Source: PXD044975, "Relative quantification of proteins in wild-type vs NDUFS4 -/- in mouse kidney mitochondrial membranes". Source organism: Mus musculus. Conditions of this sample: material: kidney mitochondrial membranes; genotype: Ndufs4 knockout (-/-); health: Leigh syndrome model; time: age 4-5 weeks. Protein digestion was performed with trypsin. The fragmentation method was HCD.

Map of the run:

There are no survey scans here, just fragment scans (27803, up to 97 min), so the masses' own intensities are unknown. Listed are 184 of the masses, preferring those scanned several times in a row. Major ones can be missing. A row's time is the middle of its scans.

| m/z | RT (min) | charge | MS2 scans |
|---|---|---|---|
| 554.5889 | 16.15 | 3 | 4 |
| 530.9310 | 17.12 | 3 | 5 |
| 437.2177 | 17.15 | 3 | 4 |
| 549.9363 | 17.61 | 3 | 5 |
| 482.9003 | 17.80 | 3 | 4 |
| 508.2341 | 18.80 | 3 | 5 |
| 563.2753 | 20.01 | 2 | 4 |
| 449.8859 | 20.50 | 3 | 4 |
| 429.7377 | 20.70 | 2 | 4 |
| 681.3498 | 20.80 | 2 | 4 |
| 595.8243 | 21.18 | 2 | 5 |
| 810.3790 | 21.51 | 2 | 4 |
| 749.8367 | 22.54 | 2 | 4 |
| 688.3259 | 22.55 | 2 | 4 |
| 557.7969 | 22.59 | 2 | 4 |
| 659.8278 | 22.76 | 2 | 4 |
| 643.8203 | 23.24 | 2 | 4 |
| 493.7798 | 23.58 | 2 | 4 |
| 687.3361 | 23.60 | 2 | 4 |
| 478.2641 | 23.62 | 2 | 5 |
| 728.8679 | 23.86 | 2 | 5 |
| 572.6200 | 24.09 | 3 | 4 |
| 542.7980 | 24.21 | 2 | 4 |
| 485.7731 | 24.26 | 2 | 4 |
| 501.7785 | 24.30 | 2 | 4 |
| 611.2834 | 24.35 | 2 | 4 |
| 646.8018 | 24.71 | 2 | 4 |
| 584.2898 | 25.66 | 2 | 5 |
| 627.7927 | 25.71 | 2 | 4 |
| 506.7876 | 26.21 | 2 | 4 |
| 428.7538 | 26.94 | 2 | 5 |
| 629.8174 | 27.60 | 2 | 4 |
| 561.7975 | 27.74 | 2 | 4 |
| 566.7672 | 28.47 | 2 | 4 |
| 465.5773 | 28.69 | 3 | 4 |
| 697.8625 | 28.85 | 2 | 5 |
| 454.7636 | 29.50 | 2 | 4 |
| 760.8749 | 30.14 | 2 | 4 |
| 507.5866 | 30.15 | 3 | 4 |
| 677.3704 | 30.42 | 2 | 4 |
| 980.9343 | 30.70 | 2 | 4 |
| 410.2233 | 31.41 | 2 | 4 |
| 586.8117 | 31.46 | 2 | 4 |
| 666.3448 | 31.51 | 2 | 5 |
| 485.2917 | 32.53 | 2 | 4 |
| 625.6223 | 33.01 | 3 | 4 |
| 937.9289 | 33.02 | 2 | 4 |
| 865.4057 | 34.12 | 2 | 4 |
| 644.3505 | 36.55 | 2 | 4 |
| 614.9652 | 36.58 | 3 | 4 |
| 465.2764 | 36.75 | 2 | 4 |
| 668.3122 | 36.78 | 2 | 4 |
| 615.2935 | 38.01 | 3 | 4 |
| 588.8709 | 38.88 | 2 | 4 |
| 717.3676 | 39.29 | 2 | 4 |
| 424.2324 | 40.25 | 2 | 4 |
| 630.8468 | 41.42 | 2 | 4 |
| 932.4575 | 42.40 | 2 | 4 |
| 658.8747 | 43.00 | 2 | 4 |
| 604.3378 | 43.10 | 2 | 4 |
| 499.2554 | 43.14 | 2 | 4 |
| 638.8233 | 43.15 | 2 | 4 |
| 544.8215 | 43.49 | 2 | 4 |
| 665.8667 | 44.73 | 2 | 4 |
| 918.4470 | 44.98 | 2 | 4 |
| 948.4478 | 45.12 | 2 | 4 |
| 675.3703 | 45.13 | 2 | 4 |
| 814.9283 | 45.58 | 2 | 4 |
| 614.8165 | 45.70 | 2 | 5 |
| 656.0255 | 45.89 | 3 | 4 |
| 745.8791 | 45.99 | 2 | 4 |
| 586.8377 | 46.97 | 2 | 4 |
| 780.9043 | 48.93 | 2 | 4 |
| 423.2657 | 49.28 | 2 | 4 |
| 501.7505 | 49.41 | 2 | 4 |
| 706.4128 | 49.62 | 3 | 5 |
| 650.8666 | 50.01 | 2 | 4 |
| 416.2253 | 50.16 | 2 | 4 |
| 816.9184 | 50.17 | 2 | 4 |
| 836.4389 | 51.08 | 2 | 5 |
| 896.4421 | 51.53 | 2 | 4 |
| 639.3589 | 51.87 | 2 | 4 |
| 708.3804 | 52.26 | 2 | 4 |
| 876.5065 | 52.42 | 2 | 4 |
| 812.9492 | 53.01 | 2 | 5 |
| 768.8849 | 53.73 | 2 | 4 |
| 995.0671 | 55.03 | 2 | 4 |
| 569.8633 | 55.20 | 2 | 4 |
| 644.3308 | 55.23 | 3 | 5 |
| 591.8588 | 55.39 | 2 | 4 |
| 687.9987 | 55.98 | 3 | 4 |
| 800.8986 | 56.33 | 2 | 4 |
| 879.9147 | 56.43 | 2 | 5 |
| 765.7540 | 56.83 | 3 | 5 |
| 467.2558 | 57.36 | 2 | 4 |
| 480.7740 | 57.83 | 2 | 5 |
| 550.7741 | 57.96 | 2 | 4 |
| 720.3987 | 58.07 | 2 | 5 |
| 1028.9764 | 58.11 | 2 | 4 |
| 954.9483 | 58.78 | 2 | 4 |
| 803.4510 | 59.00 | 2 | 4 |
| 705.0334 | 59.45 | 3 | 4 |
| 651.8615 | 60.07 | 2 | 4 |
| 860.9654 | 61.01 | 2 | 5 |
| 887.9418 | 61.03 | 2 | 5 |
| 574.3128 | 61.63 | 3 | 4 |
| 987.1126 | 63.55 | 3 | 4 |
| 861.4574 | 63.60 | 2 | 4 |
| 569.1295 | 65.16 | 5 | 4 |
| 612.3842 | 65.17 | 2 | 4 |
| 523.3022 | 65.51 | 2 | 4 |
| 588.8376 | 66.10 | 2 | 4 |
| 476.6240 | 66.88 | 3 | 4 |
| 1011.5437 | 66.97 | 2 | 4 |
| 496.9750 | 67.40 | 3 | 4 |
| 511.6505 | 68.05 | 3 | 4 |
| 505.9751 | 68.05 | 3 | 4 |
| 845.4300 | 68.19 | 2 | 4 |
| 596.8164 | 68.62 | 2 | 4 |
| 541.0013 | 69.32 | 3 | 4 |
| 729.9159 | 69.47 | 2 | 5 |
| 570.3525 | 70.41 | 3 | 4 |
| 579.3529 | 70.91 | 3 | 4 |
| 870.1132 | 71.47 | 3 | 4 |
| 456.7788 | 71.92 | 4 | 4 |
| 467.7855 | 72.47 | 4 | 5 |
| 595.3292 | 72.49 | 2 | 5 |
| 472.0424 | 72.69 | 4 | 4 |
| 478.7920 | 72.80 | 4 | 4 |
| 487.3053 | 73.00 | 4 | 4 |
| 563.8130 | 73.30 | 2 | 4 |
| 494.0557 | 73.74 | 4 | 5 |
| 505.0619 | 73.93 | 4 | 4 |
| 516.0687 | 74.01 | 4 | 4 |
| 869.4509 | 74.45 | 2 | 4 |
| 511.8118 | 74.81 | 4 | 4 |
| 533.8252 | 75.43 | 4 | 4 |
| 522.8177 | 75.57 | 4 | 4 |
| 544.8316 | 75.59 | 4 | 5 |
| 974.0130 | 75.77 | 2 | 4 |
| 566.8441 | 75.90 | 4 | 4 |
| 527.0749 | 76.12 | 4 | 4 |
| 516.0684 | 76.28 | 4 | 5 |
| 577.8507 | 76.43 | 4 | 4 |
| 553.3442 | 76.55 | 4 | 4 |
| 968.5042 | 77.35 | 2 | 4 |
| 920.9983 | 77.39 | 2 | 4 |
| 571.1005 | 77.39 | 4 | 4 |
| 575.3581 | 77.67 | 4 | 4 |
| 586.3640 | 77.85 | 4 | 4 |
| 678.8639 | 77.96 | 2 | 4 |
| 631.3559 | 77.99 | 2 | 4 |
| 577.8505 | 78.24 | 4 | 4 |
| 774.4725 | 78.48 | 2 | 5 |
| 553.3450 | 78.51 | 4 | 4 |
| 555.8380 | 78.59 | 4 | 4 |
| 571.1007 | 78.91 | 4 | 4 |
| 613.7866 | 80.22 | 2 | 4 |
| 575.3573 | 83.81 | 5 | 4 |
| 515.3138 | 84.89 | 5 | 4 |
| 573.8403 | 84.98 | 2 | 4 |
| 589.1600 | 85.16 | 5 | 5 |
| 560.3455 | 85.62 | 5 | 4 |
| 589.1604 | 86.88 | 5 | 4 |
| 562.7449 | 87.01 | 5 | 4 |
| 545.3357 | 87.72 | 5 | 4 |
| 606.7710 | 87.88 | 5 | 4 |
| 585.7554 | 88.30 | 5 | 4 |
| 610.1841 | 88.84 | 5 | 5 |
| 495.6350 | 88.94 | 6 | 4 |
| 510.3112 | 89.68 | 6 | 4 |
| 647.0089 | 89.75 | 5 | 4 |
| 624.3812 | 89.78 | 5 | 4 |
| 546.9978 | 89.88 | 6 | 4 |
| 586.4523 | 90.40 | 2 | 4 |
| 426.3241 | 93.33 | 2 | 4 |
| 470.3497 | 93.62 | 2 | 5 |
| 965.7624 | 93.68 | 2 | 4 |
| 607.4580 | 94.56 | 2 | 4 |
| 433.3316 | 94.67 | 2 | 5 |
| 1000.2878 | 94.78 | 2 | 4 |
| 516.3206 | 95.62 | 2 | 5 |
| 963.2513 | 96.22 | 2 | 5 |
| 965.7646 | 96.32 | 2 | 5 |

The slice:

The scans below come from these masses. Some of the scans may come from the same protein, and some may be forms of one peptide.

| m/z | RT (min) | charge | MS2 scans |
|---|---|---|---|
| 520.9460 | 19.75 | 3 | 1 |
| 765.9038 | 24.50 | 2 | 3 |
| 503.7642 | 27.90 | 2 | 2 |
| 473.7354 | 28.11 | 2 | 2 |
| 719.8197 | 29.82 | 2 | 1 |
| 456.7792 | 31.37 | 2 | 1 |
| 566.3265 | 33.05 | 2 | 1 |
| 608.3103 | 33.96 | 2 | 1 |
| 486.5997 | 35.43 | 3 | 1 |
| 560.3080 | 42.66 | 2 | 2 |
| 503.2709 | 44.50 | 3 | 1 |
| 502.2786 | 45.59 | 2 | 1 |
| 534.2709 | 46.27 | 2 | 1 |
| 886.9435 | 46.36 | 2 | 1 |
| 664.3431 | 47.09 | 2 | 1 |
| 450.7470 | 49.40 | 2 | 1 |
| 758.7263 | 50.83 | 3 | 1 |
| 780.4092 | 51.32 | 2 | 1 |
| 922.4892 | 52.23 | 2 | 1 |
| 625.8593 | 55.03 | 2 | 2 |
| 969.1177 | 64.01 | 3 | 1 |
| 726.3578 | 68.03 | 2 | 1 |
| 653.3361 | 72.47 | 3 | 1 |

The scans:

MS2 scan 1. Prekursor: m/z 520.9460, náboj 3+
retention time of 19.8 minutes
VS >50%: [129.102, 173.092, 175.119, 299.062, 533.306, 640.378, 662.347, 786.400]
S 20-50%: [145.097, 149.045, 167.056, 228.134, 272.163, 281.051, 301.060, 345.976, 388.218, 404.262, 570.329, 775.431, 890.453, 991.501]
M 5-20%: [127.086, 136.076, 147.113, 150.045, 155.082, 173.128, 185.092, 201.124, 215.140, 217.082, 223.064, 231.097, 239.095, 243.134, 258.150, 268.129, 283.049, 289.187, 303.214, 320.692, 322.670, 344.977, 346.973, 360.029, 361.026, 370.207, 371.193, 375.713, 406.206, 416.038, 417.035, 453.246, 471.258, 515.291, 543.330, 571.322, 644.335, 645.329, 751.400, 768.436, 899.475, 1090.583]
Peptide candidates:
- KGPSTVTDLEETKR [very high]
Peak assignments: 175.119 [y(1)]; 258.150 [y(4)-H2O++]; 303.214 [y(2)]; 322.670 [y(5)-H2O++]; 370.207 [b(4)]; 388.218 [y(6)++]; 404.262 [y(3)]; 453.246 [b(5)-H2O]; 471.258 [b(5)]; 515.291 [y(4)-H2O]; 533.306 [y(4)]; 570.329 [b(6)]; 644.335 [y(5)-H2O]; 645.329 [y(5)-NH3]; 662.347 [y(5)]; 775.431 [y(6)]; 786.400 [b(8)]; 890.453 [y(7)]; 899.475 [b(9)]; 991.501 [y(8)]; 1090.583 [y(9)]

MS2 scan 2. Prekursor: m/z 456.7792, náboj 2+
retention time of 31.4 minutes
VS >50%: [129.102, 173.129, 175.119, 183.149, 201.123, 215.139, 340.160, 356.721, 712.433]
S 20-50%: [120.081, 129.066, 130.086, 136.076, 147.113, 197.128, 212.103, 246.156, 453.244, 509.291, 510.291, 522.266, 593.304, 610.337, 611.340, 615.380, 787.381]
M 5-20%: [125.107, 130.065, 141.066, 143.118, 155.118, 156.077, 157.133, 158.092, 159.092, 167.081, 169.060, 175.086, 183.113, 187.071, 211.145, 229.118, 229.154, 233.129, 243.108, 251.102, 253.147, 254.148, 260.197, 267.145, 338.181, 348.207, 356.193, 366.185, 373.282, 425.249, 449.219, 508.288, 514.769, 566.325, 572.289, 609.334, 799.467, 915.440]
Peptide candidates:
- LSPNQILK [very high]
Peak assignments: 129.102 [y(1)-H2O]; 130.086 [y(1)-NH3]; 147.113 [y(1)]; 173.129 [a(2)]; 183.113 [b(2)-H2O]; 201.123 [b(2)]; 260.197 [y(2)]; 340.160 [internal PNQ]; 348.207 [y(6)-NH3++]; 356.193 [internal NQI]; 356.721 [y(6)++]; 373.282 [y(3)]; 453.244 [internal PNQI]; 522.266 [b(5)-H2O]; 566.325 [internal PNQIL]; 615.380 [y(5)]; 712.433 [y(6)]; 799.467 [y(7)]

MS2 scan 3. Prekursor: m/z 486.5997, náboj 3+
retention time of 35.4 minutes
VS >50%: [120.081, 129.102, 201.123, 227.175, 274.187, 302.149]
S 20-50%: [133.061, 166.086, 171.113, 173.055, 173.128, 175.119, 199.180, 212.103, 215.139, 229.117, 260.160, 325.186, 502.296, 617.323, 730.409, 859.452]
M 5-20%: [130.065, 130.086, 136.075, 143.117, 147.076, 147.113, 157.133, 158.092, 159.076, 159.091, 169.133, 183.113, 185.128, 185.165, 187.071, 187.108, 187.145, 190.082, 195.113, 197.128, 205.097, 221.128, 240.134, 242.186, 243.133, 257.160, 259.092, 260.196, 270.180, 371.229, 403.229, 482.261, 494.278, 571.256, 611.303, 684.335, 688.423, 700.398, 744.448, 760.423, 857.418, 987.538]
Peptide candidates:
- VEELKEIDVEVR [very high]
Peak assignments: 158.092 [y(1)-NH3]; 175.119 [y(1)]; 201.123 [a(2)]; 229.117 [b(2)]; 257.160 [y(2)-NH3]; 274.187 [y(2)]; 371.229 [internal ELK]; 403.229 [y(3)]; 494.278 [y(8)++]; 502.296 [y(4)]; 617.323 [y(5)]; 730.409 [y(6)]; 859.452 [y(7)]; 987.538 [y(8)]

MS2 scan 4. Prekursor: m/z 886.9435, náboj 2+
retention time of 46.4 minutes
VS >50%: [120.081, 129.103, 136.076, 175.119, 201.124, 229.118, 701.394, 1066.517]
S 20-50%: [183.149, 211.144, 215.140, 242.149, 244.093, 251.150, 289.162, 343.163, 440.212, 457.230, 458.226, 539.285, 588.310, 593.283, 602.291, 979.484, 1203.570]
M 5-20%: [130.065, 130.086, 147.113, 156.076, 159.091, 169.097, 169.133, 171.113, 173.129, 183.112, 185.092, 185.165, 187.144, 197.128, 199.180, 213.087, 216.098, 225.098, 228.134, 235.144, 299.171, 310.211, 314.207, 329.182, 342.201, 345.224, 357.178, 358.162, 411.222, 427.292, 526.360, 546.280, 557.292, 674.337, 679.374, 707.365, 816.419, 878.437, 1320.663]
Peptide candidates:
- VELDLHSYDLGIENR [very high]
Peak assignments: 136.076 [immonium Y]; 171.113 [internal LG]; 175.119 [y(1)]; 201.124 [a(2)]; 216.098 [internal EN-CO]; 225.098 [internal HS]; 229.118 [b(2)]; 244.093 [internal EN]; 251.150 [internal LH]; 289.162 [y(2)]; 314.207 [a(3)]; 342.201 [b(3)]; 357.178 [internal IEN]; 358.162 [internal ELD]; 457.230 [b(4)]; 588.310 [y(5)]; 602.291 [y(10)++]; 679.374 [a(6)]; 701.394 [y(6)]; 707.365 [b(6)]; 816.419 [y(7)]; 878.437 [prec-NH3++]; 979.484 [y(8)]; 1066.517 [y(9)]; 1203.570 [y(10)]

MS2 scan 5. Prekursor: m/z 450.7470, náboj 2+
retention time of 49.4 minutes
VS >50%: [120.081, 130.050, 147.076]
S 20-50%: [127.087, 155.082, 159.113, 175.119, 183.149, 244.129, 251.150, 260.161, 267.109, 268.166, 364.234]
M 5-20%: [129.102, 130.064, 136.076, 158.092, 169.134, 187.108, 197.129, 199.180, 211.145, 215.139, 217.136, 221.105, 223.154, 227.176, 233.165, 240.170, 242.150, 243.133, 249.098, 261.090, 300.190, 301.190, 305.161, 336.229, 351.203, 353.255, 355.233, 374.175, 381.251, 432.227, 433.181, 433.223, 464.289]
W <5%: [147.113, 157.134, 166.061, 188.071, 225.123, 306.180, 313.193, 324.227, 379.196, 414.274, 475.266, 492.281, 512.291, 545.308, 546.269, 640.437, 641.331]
Peptide candidates:
- GPILMELQ [very high]
Peak assignments: 127.087 [a(2)]; 130.050 [y(1)-NH3]; 147.076 [y(1)]; 155.082 [b(2)]; 240.170 [a(3)]; 242.150 [y(2)-H2O]; 243.133 [y(2)-NH3]; 260.161 [y(2)]; 268.166 [b(3)]; 324.227 [internal PIL]; 353.255 [a(4)]; 374.175 [internal LME]; 381.251 [b(4)]; 512.291 [b(5)]; 641.331 [b(6)]

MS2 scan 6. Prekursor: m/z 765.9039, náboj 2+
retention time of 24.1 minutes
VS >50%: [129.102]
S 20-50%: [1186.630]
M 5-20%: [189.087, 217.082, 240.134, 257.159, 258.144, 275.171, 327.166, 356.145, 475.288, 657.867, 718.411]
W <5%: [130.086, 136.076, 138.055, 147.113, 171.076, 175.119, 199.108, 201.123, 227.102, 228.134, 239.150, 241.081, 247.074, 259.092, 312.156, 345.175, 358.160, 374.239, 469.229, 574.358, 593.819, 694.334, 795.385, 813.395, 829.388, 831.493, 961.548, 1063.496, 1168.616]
Peptide candidates:
- SEKPEELGSVTVQK [very high]
Peak assignments: 129.102 [y(1)-H2O]; 130.086 [y(1)-NH3]; 147.113 [y(1)]; 189.087 [a(2)]; 199.108 [internal PE-CO]; 201.123 [internal VT]; 217.082 [b(2)]; 227.102 [internal PE]; 228.134 [internal VQ]; 241.081 [internal EE-H2O]; 257.159 [y(2)-H2O]; 258.144 [y(2)-NH3]; 259.092 [internal EE]; 275.171 [y(2)]; 327.166 [b(3)-H2O]; 345.175 [b(3)]; 356.145 [internal PEE]; 374.239 [y(3)]; 469.229 [internal PEEL]; 475.288 [y(4)]; 574.358 [y(5)]; 593.819 [y(11)++]; 657.867 [y(12)++]; 718.411 [y(7)]; 795.385 [b(7)-H2O]; 813.395 [b(7)]; 831.493 [y(8)]; 1168.616 [y(11)-H2O]; 1186.630 [y(11)]

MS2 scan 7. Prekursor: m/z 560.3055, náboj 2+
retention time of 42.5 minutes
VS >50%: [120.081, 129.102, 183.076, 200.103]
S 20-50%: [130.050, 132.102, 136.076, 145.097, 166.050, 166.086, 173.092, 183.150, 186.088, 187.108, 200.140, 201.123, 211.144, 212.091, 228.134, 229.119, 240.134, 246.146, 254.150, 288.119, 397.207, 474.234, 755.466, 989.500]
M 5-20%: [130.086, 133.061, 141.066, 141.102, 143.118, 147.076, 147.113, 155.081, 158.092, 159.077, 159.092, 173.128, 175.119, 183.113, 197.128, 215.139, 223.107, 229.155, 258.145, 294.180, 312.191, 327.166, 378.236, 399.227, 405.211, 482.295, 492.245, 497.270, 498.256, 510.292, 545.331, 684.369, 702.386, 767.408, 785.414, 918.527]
Peptide candidates:
- EKFSPLTANL [very high]
Peak assignments: 120.081 [immonium F]; 132.102 [y(1)]; 228.134 [y(2)-H2O]; 229.119 [y(2)-NH3]; 240.134 [b(2)-H2O]; 246.146 [y(2)]; 258.145 [b(2)]; 294.180 [internal PLT-H2O]; 312.191 [internal PLT]; 405.211 [b(3)]; 474.234 [b(4)-H2O]; 492.245 [b(4)]; 497.270 [internal PLTAN]; 684.369 [b(6)-H2O]; 702.386 [b(6)]; 785.414 [b(7)-H2O]

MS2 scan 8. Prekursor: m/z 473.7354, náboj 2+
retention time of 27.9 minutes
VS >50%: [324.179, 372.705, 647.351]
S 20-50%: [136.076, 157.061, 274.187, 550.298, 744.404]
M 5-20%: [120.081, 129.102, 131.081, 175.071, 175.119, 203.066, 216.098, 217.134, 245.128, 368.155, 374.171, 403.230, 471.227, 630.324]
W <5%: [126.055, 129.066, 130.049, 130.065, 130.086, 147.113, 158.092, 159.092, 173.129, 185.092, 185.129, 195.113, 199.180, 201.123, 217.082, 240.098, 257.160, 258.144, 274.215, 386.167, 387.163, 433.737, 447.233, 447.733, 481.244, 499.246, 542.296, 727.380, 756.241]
Peptide candidates:
- SDPPFEVR [very high]
Peak assignments: 120.081 [immonium F]; 158.092 [y(1)-NH3]; 175.071 [a(2)]; 175.119 [y(1)]; 195.113 [internal PP]; 203.066 [b(2)]; 217.134 [internal PF-CO]; 245.128 [internal PF]; 257.160 [y(2)-NH3]; 274.187 [y(2)]; 324.179 [y(5)++]; 372.705 [y(6)++]; 374.171 [internal PFE]; 403.230 [y(3)]; 471.227 [internal PPFE]; 550.298 [y(4)]; 630.324 [y(5)-NH3]; 647.351 [y(5)]; 727.380 [y(6)-NH3]; 744.404 [y(6)]

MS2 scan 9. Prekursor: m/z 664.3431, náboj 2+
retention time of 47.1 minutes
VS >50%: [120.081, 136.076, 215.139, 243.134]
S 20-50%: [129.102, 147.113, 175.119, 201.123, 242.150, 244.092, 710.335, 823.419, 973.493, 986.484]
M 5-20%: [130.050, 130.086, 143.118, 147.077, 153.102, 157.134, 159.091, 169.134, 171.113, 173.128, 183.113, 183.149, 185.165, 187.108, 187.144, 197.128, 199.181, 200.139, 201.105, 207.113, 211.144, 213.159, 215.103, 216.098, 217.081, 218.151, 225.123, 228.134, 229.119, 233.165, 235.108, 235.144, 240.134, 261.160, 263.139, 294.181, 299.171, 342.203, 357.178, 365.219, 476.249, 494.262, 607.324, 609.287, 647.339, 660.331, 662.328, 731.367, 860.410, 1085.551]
Peptide candidates:
- LEVYLTDEFAK [very high]
Peak assignments: 120.081 [immonium F]; 129.102 [y(1)-H2O]; 130.086 [y(1)-NH3]; 136.076 [immonium Y]; 147.113 [y(1)]; 200.139 [y(2)-H2O]; 201.123 [y(2)-NH3]; 215.139 [a(2)]; 217.081 [internal TD]; 218.151 [y(2)]; 225.123 [b(2)-H2O]; 229.119 [internal EV]; 235.144 [internal VY-CO]; 243.134 [b(2)]; 263.139 [internal VY]; 342.203 [b(3)]; 365.219 [y(3)]; 476.249 [y(4)-H2O]; 494.262 [y(4)]; 609.287 [y(5)]; 710.335 [y(6)]; 823.419 [y(7)]; 986.484 [y(8)]; 1085.551 [y(9)]

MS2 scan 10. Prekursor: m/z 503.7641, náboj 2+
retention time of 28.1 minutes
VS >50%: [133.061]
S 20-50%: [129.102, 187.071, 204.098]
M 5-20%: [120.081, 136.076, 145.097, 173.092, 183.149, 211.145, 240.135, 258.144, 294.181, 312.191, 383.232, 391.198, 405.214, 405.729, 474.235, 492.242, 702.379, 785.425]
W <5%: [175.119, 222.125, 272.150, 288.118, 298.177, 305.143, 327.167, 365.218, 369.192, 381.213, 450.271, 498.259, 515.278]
Relative to scan 7, this peptide measures about 113.08 Da lighter. Shared peaks include scan 7's b(2), b(3), b(4) and b(6). Moved by the same mass: that scan's y(2) to 133.061 (y(1) here).
Peptide candidates:
- EKFSPLTAN [very high]
Peak assignments: 120.081 [immonium F]; 133.061 [y(1)]; 145.097 [internal TA-CO]; 173.092 [internal TA]; 183.149 [internal PL-CO]; 187.071 [y(2)-NH3]; 204.098 [y(2)]; 211.145 [internal PL]; 240.135 [b(2)-H2O]; 258.144 [b(2)]; 288.118 [y(3)-NH3]; 294.181 [internal PLT-H2O]; 298.177 [internal SPL]; 305.143 [y(3)]; 312.191 [internal PLT]; 405.214 [b(3)]; 474.235 [b(4)-H2O]; 492.242 [b(4)]; 498.259 [y(5)-NH3]; 515.278 [y(5)]; 702.379 [b(6)]; 785.425 [b(7)-H2O]

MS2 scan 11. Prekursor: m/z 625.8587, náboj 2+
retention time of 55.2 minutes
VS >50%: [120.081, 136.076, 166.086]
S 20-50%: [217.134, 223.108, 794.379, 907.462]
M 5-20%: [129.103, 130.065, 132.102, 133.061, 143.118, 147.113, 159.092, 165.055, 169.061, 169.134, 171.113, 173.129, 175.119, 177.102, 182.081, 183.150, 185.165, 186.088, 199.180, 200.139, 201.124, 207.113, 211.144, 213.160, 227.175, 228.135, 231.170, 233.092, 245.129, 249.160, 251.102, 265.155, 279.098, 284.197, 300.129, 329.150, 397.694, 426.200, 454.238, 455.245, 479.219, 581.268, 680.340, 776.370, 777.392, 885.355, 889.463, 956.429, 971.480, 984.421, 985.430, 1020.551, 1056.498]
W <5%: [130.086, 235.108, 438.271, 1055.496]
Peptide candidates:
- EHGGSIVNIIVL [very high]
Peak assignments: 132.102 [y(1)]; 213.160 [y(2)-H2O]; 231.170 [y(2)]; 397.694 [b(8)++]; 454.238 [b(9)++]; 581.268 [b(6)]; 680.340 [b(7)]; 776.370 [b(8)-H2O]; 794.379 [b(8)]; 907.462 [b(9)]; 1020.551 [b(10)]

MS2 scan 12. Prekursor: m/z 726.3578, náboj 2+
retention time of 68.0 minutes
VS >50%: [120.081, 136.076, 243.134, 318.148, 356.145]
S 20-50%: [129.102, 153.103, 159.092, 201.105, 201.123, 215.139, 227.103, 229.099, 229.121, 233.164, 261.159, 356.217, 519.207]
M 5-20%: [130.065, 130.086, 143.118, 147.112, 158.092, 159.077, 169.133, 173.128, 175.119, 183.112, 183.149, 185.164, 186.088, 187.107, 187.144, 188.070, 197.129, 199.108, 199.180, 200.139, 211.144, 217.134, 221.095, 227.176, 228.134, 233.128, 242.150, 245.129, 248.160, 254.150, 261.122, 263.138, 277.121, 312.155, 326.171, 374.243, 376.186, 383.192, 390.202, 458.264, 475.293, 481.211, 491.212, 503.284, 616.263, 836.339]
Peptide candidates:
- LELFLPEEYPMA [very high]
Peak assignments: 120.081 [immonium F]; 136.076 [immonium Y]; 215.139 [a(2)]; 221.095 [y(2)]; 243.134 [b(2)]; 318.148 [y(3)]; 356.145 [internal PEE]; 356.217 [b(3)]; 374.243 [internal LFL]; 390.202 [internal ELF]; 475.293 [a(4)]; 481.211 [y(4)]; 503.284 [b(4)]; 519.207 [internal PEEY]; 616.263 [internal PEEYP]; 836.339 [y(7)]

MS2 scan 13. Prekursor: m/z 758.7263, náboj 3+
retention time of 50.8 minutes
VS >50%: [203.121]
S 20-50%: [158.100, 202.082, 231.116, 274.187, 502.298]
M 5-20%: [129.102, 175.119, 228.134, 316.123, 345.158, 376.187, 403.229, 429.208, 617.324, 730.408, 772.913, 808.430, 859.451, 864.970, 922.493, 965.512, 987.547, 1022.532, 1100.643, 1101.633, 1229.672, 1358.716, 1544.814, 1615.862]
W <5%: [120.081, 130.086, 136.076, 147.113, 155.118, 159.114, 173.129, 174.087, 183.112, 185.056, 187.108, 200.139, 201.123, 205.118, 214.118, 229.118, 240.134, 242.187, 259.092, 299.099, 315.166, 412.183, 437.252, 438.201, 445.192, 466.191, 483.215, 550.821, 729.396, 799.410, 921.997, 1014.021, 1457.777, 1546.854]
Compared with scan 3, this peptide measures about 816.38 Da heavier. Shared peaks include that scan's y(1), y(2), y(3), y(4), y(5), y(6), y(7) and y(8).
Peptide candidates:
- MVNSNLASVEELKEIDVEVR [very high]
Peak assignments: 159.114 [internal SV-CO]; 174.087 [internal NS-CO]; 175.119 [y(1)]; 187.108 [internal SV]; 200.139 [internal NL-CO]; 201.123 [internal VE-CO]; 202.082 [internal NS]; 203.121 [a(2)]; 214.118 [internal VN]; 228.134 [internal NL]; 229.118 [internal VE]; 231.116 [b(2)]; 242.187 [internal LK]; 259.092 [internal EE]; 274.187 [y(2)]; 315.166 [internal SNL]; 316.123 [internal NSN]; 345.158 [b(3)]; 403.229 [y(3)]; 429.208 [internal NSNL]; 445.192 [internal SVEE]; 502.298 [y(4)]; 550.821 [y(9)++]; 617.324 [y(5)]; 729.396 [y(12)++]; 730.408 [y(6)]; 772.913 [y(13)++]; 808.430 [y(14)++]; 859.451 [y(7)]; 864.970 [y(15)++]; 921.997 [y(16)++]; 922.493 [y(16)++ iso1]; 965.512 [y(17)++]; 987.547 [y(8)]; 1014.021 [y(18)-NH3++]; 1022.532 [y(18)++]; 1229.672 [y(10)]; 1358.716 [y(11)]; 1457.777 [y(12)]; 1544.814 [y(13)]; 1615.862 [y(14)]

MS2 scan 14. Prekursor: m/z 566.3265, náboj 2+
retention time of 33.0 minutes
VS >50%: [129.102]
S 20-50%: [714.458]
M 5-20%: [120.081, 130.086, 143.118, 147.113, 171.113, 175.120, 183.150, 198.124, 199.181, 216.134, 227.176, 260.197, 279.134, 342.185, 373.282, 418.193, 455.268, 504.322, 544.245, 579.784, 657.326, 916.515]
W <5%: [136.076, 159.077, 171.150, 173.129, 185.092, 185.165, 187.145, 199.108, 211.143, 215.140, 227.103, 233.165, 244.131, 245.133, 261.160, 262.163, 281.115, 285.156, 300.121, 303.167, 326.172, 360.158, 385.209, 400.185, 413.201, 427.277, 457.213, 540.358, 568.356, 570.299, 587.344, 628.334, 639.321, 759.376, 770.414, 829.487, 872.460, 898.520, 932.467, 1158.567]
Peptide candidates:
- SKSDPIMLLK [very high]
Peak assignments: 129.102 [y(1)-H2O]; 130.086 [y(1)-NH3]; 147.113 [y(1)]; 198.124 [b(2)-H2O]; 199.108 [b(2)-NH3]; 216.134 [b(2)]; 260.197 [y(2)]; 285.156 [b(3)-H2O]; 300.121 [internal SDP]; 303.167 [b(3)]; 326.172 [internal DPI]; 342.185 [internal PIM]; 373.282 [y(3)]; 400.185 [b(4)-H2O]; 413.201 [internal SDPI]; 418.193 [b(4)]; 455.268 [internal PIML]; 457.213 [internal DPIM]; 504.322 [y(4)]; 568.356 [internal PIMLL]; 628.334 [b(6)]; 714.458 [y(6)]; 759.376 [b(7)]; 829.487 [y(7)]; 872.460 [b(8)]; 916.515 [y(8)]

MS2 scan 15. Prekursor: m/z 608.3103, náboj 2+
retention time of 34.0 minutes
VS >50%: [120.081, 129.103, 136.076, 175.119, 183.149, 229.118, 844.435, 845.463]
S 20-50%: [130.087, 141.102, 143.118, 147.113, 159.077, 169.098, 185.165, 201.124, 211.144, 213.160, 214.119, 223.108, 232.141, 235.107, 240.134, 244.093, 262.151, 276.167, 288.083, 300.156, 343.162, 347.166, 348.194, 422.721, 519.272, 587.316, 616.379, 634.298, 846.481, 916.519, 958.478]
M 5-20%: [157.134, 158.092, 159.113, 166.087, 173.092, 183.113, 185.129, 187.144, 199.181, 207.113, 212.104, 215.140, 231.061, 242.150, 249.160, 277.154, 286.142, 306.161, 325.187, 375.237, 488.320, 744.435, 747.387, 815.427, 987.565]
Peptide candidates:
- ASVNPIDVNMR [very high]
Peak assignments: 158.092 [y(1)-NH3]; 159.077 [b(2)]; 175.119 [y(1)]; 240.134 [b(3)-H2O]; 306.161 [y(2)]; 325.187 [internal NPI]; 422.721 [y(7)++]; 519.272 [y(4)]; 634.298 [y(5)]; 747.387 [y(6)]; 844.435 [y(7)]; 958.478 [y(8)]

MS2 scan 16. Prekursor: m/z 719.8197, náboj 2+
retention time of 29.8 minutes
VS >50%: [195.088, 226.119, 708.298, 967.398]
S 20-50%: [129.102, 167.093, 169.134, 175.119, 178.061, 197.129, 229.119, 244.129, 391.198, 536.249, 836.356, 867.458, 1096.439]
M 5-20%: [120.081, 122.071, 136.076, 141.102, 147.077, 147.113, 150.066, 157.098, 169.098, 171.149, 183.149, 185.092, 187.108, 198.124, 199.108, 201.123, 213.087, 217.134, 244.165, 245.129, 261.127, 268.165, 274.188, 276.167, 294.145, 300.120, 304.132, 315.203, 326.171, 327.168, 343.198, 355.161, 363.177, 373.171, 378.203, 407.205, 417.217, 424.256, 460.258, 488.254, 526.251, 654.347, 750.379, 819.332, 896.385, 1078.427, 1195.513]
Peptide candidates:
- GSVVEMQGDEMTR [very high]
Peak assignments: 175.119 [y(1)]; 226.119 [b(3)-H2O]; 244.129 [b(3)]; 276.167 [y(2)]; 315.203 [a(4)]; 343.198 [b(4)]; 407.205 [y(3)]; 536.249 [y(4)]; 708.298 [y(6)]; 819.332 [y(7)-NH3]; 836.356 [y(7)]; 967.398 [y(8)]; 1078.427 [y(9)-H2O]; 1096.439 [y(9)]; 1195.513 [y(10)]

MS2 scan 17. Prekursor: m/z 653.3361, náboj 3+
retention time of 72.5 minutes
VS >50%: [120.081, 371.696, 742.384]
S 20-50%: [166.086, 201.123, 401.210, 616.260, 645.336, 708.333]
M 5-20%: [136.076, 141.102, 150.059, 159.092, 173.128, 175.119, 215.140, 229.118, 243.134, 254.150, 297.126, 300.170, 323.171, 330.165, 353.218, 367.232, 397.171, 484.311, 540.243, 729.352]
Peptide candidates:
- TDILATVLEEMPPFPER [high]
Peak assignments: 120.081 [immonium F]; 173.128 [internal TV-CO]; 175.119 [y(1)]; 201.123 [internal TV]; 215.140 [internal LE-CO]; 229.118 [internal DI]; 243.134 [internal LE]; 323.171 [y(5)++]; 330.165 [b(3)]; 371.696 [y(6)++]; 401.210 [y(3)]; 645.336 [y(5)]; 742.384 [y(6)]

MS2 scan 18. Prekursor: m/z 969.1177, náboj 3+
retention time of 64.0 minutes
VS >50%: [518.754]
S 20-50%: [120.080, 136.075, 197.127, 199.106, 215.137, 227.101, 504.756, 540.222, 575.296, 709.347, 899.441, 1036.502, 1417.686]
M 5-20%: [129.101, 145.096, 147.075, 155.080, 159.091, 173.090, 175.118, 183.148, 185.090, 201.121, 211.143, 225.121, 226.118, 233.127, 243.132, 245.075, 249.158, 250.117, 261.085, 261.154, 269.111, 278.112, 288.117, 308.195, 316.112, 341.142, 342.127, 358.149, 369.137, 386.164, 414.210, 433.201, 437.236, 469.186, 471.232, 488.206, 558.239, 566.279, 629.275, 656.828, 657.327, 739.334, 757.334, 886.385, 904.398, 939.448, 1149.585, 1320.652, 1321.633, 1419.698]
Peptide candidates:
- EIEDAAQFATADPEPPLEELGYHIYS [high]
Peak assignments: 120.080 [immonium F]; 136.075 [immonium Y]; 215.137 [a(2)]; 225.121 [b(2)-H2O]; 243.132 [b(2)]; 269.111 [y(2)]; 288.117 [internal TAD]; 308.195 [internal PPL]; 316.112 [internal EDA]; 342.127 [internal DPE]; 358.149 [internal GYH]; 386.164 [internal DAAQ]; 414.210 [internal YHI]; 437.236 [internal EPPL]; 469.186 [b(4)-H2O]; 471.232 [internal LGYH]; 540.222 [b(5)-H2O]; 558.239 [b(5)]; 566.279 [internal PPLEE]; 629.275 [b(6)]; 709.347 [y(12)++]; 739.334 [y(6)]; 757.334 [b(7)]; 886.385 [b(8)-H2O]; 904.398 [b(8)]; 1320.652 [y(11)]; 1417.686 [y(12)]

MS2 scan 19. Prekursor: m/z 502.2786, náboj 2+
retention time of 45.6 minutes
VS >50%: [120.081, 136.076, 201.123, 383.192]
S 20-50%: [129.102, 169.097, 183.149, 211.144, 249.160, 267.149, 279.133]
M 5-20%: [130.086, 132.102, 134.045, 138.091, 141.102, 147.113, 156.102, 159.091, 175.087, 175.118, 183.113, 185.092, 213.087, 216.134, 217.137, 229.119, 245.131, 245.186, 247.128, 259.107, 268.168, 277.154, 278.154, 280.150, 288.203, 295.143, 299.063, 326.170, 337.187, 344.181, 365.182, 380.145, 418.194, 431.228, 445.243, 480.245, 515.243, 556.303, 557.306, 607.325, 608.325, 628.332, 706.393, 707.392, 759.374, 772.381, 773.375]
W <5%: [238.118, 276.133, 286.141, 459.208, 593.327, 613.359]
Against scan 14, the neutral mass is about 128.10 Da lighter. Recurring here: that scan's b(2), b(4), b(6) and b(7). Moved by the same mass: that scan's y(2) to 132.102 (y(1) here), y(3) to 245.186 (y(2) here).
Peptide candidates:
- SKSDPIMLL [high]
Peak assignments: 132.102 [y(1)]; 216.134 [b(2)]; 245.186 [y(2)]; 286.141 [b(3)-NH3]; 418.194 [b(4)]; 515.243 [b(5)]; 628.332 [b(6)]; 759.374 [b(7)]

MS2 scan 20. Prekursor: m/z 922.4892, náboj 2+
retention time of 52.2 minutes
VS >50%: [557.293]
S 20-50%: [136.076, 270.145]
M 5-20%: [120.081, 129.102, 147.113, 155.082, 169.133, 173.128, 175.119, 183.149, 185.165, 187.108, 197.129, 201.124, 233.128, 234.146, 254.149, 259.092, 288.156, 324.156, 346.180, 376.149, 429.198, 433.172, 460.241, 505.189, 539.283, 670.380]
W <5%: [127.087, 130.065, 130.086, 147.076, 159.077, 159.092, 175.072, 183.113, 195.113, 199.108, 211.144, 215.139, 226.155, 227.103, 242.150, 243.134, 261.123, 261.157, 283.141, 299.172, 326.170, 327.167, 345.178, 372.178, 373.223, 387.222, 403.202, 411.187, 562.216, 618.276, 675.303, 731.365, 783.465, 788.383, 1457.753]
Peptide candidates:
- SSIVGPYDEIILPPESK [very high]
Peak assignments: 127.087 [internal GP-CO]; 129.102 [y(1)-H2O]; 130.086 [y(1)-NH3]; 136.076 [immonium Y]; 147.076 [a(2)]; 147.113 [y(1)]; 155.082 [internal GP]; 173.128 [internal SI-CO]; 175.072 [b(2)]; 183.113 [internal SI-H2O]; 183.149 [internal LP-CO]; 195.113 [internal PP]; 199.108 [internal PE-CO]; 201.124 [internal SI]; 211.144 [internal LP]; 215.139 [internal EI-CO]; 227.103 [internal PE]; 233.128 [internal PY-CO]; 234.146 [y(2)]; 243.134 [internal EI]; 254.149 [internal VGP]; 261.123 [internal PY]; 270.145 [b(3)-H2O]; 288.156 [b(3)]; 324.156 [internal PPE]; 345.178 [y(3)-H2O]; 376.149 [internal PYD]; 387.222 [b(4)]; 411.187 [internal PPES]; 433.172 [internal GPYD]; 460.241 [y(4)]; 539.283 [y(5)-H2O]; 557.293 [y(5)]; 618.276 [internal PYDEI]; 670.380 [y(6)]; 731.365 [internal PYDEII]; 783.465 [y(7)]; 1457.753 [y(13)]

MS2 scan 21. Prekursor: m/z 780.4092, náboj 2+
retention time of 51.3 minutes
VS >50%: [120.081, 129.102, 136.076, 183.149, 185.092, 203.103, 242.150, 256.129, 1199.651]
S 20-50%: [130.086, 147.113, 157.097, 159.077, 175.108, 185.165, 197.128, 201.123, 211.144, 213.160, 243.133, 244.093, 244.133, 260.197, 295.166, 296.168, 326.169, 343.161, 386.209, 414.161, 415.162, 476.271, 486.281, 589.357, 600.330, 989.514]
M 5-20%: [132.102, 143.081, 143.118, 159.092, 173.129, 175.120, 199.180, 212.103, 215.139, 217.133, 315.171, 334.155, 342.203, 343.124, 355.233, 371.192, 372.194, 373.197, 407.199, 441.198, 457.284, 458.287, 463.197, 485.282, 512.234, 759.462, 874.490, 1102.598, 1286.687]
Peptide candidates:
- TTASPLDDAVLSELK [very high]
Peak assignments: 129.102 [y(1)-H2O]; 130.086 [y(1)-NH3]; 147.113 [y(1)]; 175.108 [a(2)]; 185.092 [b(2)-H2O]; 203.103 [b(2)]; 256.129 [b(3)-H2O]; 260.197 [y(2)]; 326.169 [internal PLD]; 343.161 [b(4)-H2O]; 441.198 [internal PLDD]; 476.271 [y(4)]; 512.234 [internal PLDDA]; 589.357 [y(5)]; 600.330 [y(11)++]; 759.462 [y(7)]; 874.490 [y(8)]; 989.514 [y(9)]; 1102.598 [y(10)]; 1199.651 [y(11)]; 1286.687 [y(12)]

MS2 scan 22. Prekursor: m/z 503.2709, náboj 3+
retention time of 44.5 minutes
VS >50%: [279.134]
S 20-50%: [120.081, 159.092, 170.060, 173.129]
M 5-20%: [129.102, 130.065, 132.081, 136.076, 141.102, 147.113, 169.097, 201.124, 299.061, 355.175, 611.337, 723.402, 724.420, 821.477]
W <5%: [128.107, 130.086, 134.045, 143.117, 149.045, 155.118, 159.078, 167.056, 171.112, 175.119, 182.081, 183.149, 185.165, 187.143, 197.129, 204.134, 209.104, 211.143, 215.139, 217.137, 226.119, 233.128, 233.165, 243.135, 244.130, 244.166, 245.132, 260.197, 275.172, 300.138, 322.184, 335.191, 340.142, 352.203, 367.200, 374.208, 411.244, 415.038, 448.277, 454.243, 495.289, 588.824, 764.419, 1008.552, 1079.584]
Peptide candidates:
- TVMPAWVIDKYGK [very high]
Peak assignments: 129.102 [y(1)-H2O]; 130.086 [y(1)-NH3]; 136.076 [immonium Y]; 147.113 [y(1)]; 159.092 [immonium W]; 173.129 [a(2)]; 201.124 [b(2)]; 204.134 [y(2)]; 300.138 [internal MPA]; 355.175 [internal PAW]; 367.200 [y(3)]; 454.243 [internal PAWV]; 495.289 [y(4)]; 588.824 [y(10)++]; 723.402 [y(6)]; 1008.552 [y(8)]; 1079.584 [y(9)]

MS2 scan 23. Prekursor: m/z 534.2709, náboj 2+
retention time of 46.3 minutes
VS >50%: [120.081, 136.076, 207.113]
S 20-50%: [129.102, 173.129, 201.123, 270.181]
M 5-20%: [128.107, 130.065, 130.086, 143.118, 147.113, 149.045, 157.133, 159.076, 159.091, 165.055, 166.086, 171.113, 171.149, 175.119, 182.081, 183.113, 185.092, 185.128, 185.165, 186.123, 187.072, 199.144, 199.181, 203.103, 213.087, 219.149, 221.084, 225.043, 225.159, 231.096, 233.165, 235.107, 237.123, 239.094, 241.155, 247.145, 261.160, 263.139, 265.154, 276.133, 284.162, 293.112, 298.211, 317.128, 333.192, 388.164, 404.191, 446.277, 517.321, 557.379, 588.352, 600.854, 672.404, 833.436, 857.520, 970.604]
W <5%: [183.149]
Peptide candidates:
- AYNMAALWK [high]
Peak assignments: 129.102 [y(1)-H2O]; 130.086 [y(1)-NH3]; 136.076 [immonium Y]; 147.113 [y(1)]; 159.091 [immonium W]; 207.113 [a(2)]; 235.107 [b(2)]; 317.128 [internal NMA]; 333.192 [y(2)]; 388.164 [internal NMAA]; 446.277 [y(3)]; 517.321 [y(4)]; 588.352 [y(5)]; 833.436 [y(7)]

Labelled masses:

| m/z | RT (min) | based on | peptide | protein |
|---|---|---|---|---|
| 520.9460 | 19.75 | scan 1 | KGPSTVTDLEETKR | Ap2a2 |
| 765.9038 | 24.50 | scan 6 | SEKPEELGSVTVQK | Mtch2 |
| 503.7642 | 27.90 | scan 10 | EKFSPLTAN | Atp5po |
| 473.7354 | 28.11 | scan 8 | SDPPFEVR | Pdha1 |
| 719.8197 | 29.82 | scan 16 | GSVVEMQGDEMTR | Idh1 |
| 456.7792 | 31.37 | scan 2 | LSPNQILK | Atp5po |
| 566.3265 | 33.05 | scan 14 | SKSDPIMLLK | Pdha1 |
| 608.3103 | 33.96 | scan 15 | ASVNPIDVNMR | Rtn4ip1 |
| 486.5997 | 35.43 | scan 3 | VEELKEIDVEVR | Pdha1 |
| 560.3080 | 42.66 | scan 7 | EKFSPLTANL | Atp5po |
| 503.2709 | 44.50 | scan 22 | TVMPAWVIDKYGK | Rtn4ip1 |
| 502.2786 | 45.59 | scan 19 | SKSDPIMLL | Pdha1 (or a close relative) |
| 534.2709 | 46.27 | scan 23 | AYNMAALWK | Pdha1 |
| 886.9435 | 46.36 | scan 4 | VELDLHSYDLGIENR | Idh1 |
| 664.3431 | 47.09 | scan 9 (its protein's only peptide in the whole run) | LEVYLTDEFAK | Vps35 (rests on one peptide) |
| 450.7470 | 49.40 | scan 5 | GPILMELQ | Pdha1 |
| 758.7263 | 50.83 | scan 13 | MVNSNLASVEELKEIDVEVR | Pdha1 |
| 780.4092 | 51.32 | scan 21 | TTASPLDDAVLSELK | Atp5po |
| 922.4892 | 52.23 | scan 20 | SSIVGPYDEIILPPESK | Fahd2a |
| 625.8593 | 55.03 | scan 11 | EHGGSIVNIIVL | Pecr |
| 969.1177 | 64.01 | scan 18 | EIEDAAQFATADPEPPLEELGYHIYS | Pdha1 |
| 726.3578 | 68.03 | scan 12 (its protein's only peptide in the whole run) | LELFLPEEYPMA | Ube2n (rests on one peptide) |
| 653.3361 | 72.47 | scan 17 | TDILATVLEEMPPFPER | Ap2a2 |

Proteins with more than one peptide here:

- Scans 1 and 17: 2 peptides of AP-2 complex subunit alpha-2 (Ap2a2, P17427). These scans cover residues 591-607 and 619-632 of its 938 residues.
- Scans 2, 7, 10 and 21: 4 peptides of ATP synthase peripheral stalk subunit OSCP, mitochondrial (Atp5po, Q9DB20). These scans cover residues 99-108, 144-158 and 165-172 of its 213 residues.
- Scans 3, 5, 8, 13, 14, 18, 19 and 23: 8 peptides of Pyruvate dehydrogenase E1 component subunit alpha, somatic form, mitochondrial (Pdha1, P35486). These scans cover residues 207-215, 278-285, 312-321, 324-343 and 345-378 of its 390 residues. 1 of the peptides could also come from a close relative.
- Scans 4 and 16: 2 peptides of Isocitrate dehydrogenase [NADP] cytoplasmic (Idh1, O88844). These scans cover residues 8-20 and 35-49 of its 414 residues.
- Scans 15 and 22: 2 peptides of NAD(P)H oxidoreductase RTN4IP1, mitochondrial (Rtn4ip1, Q924D0). These scans cover residues 41-53 and 81-91 of its 396 residues.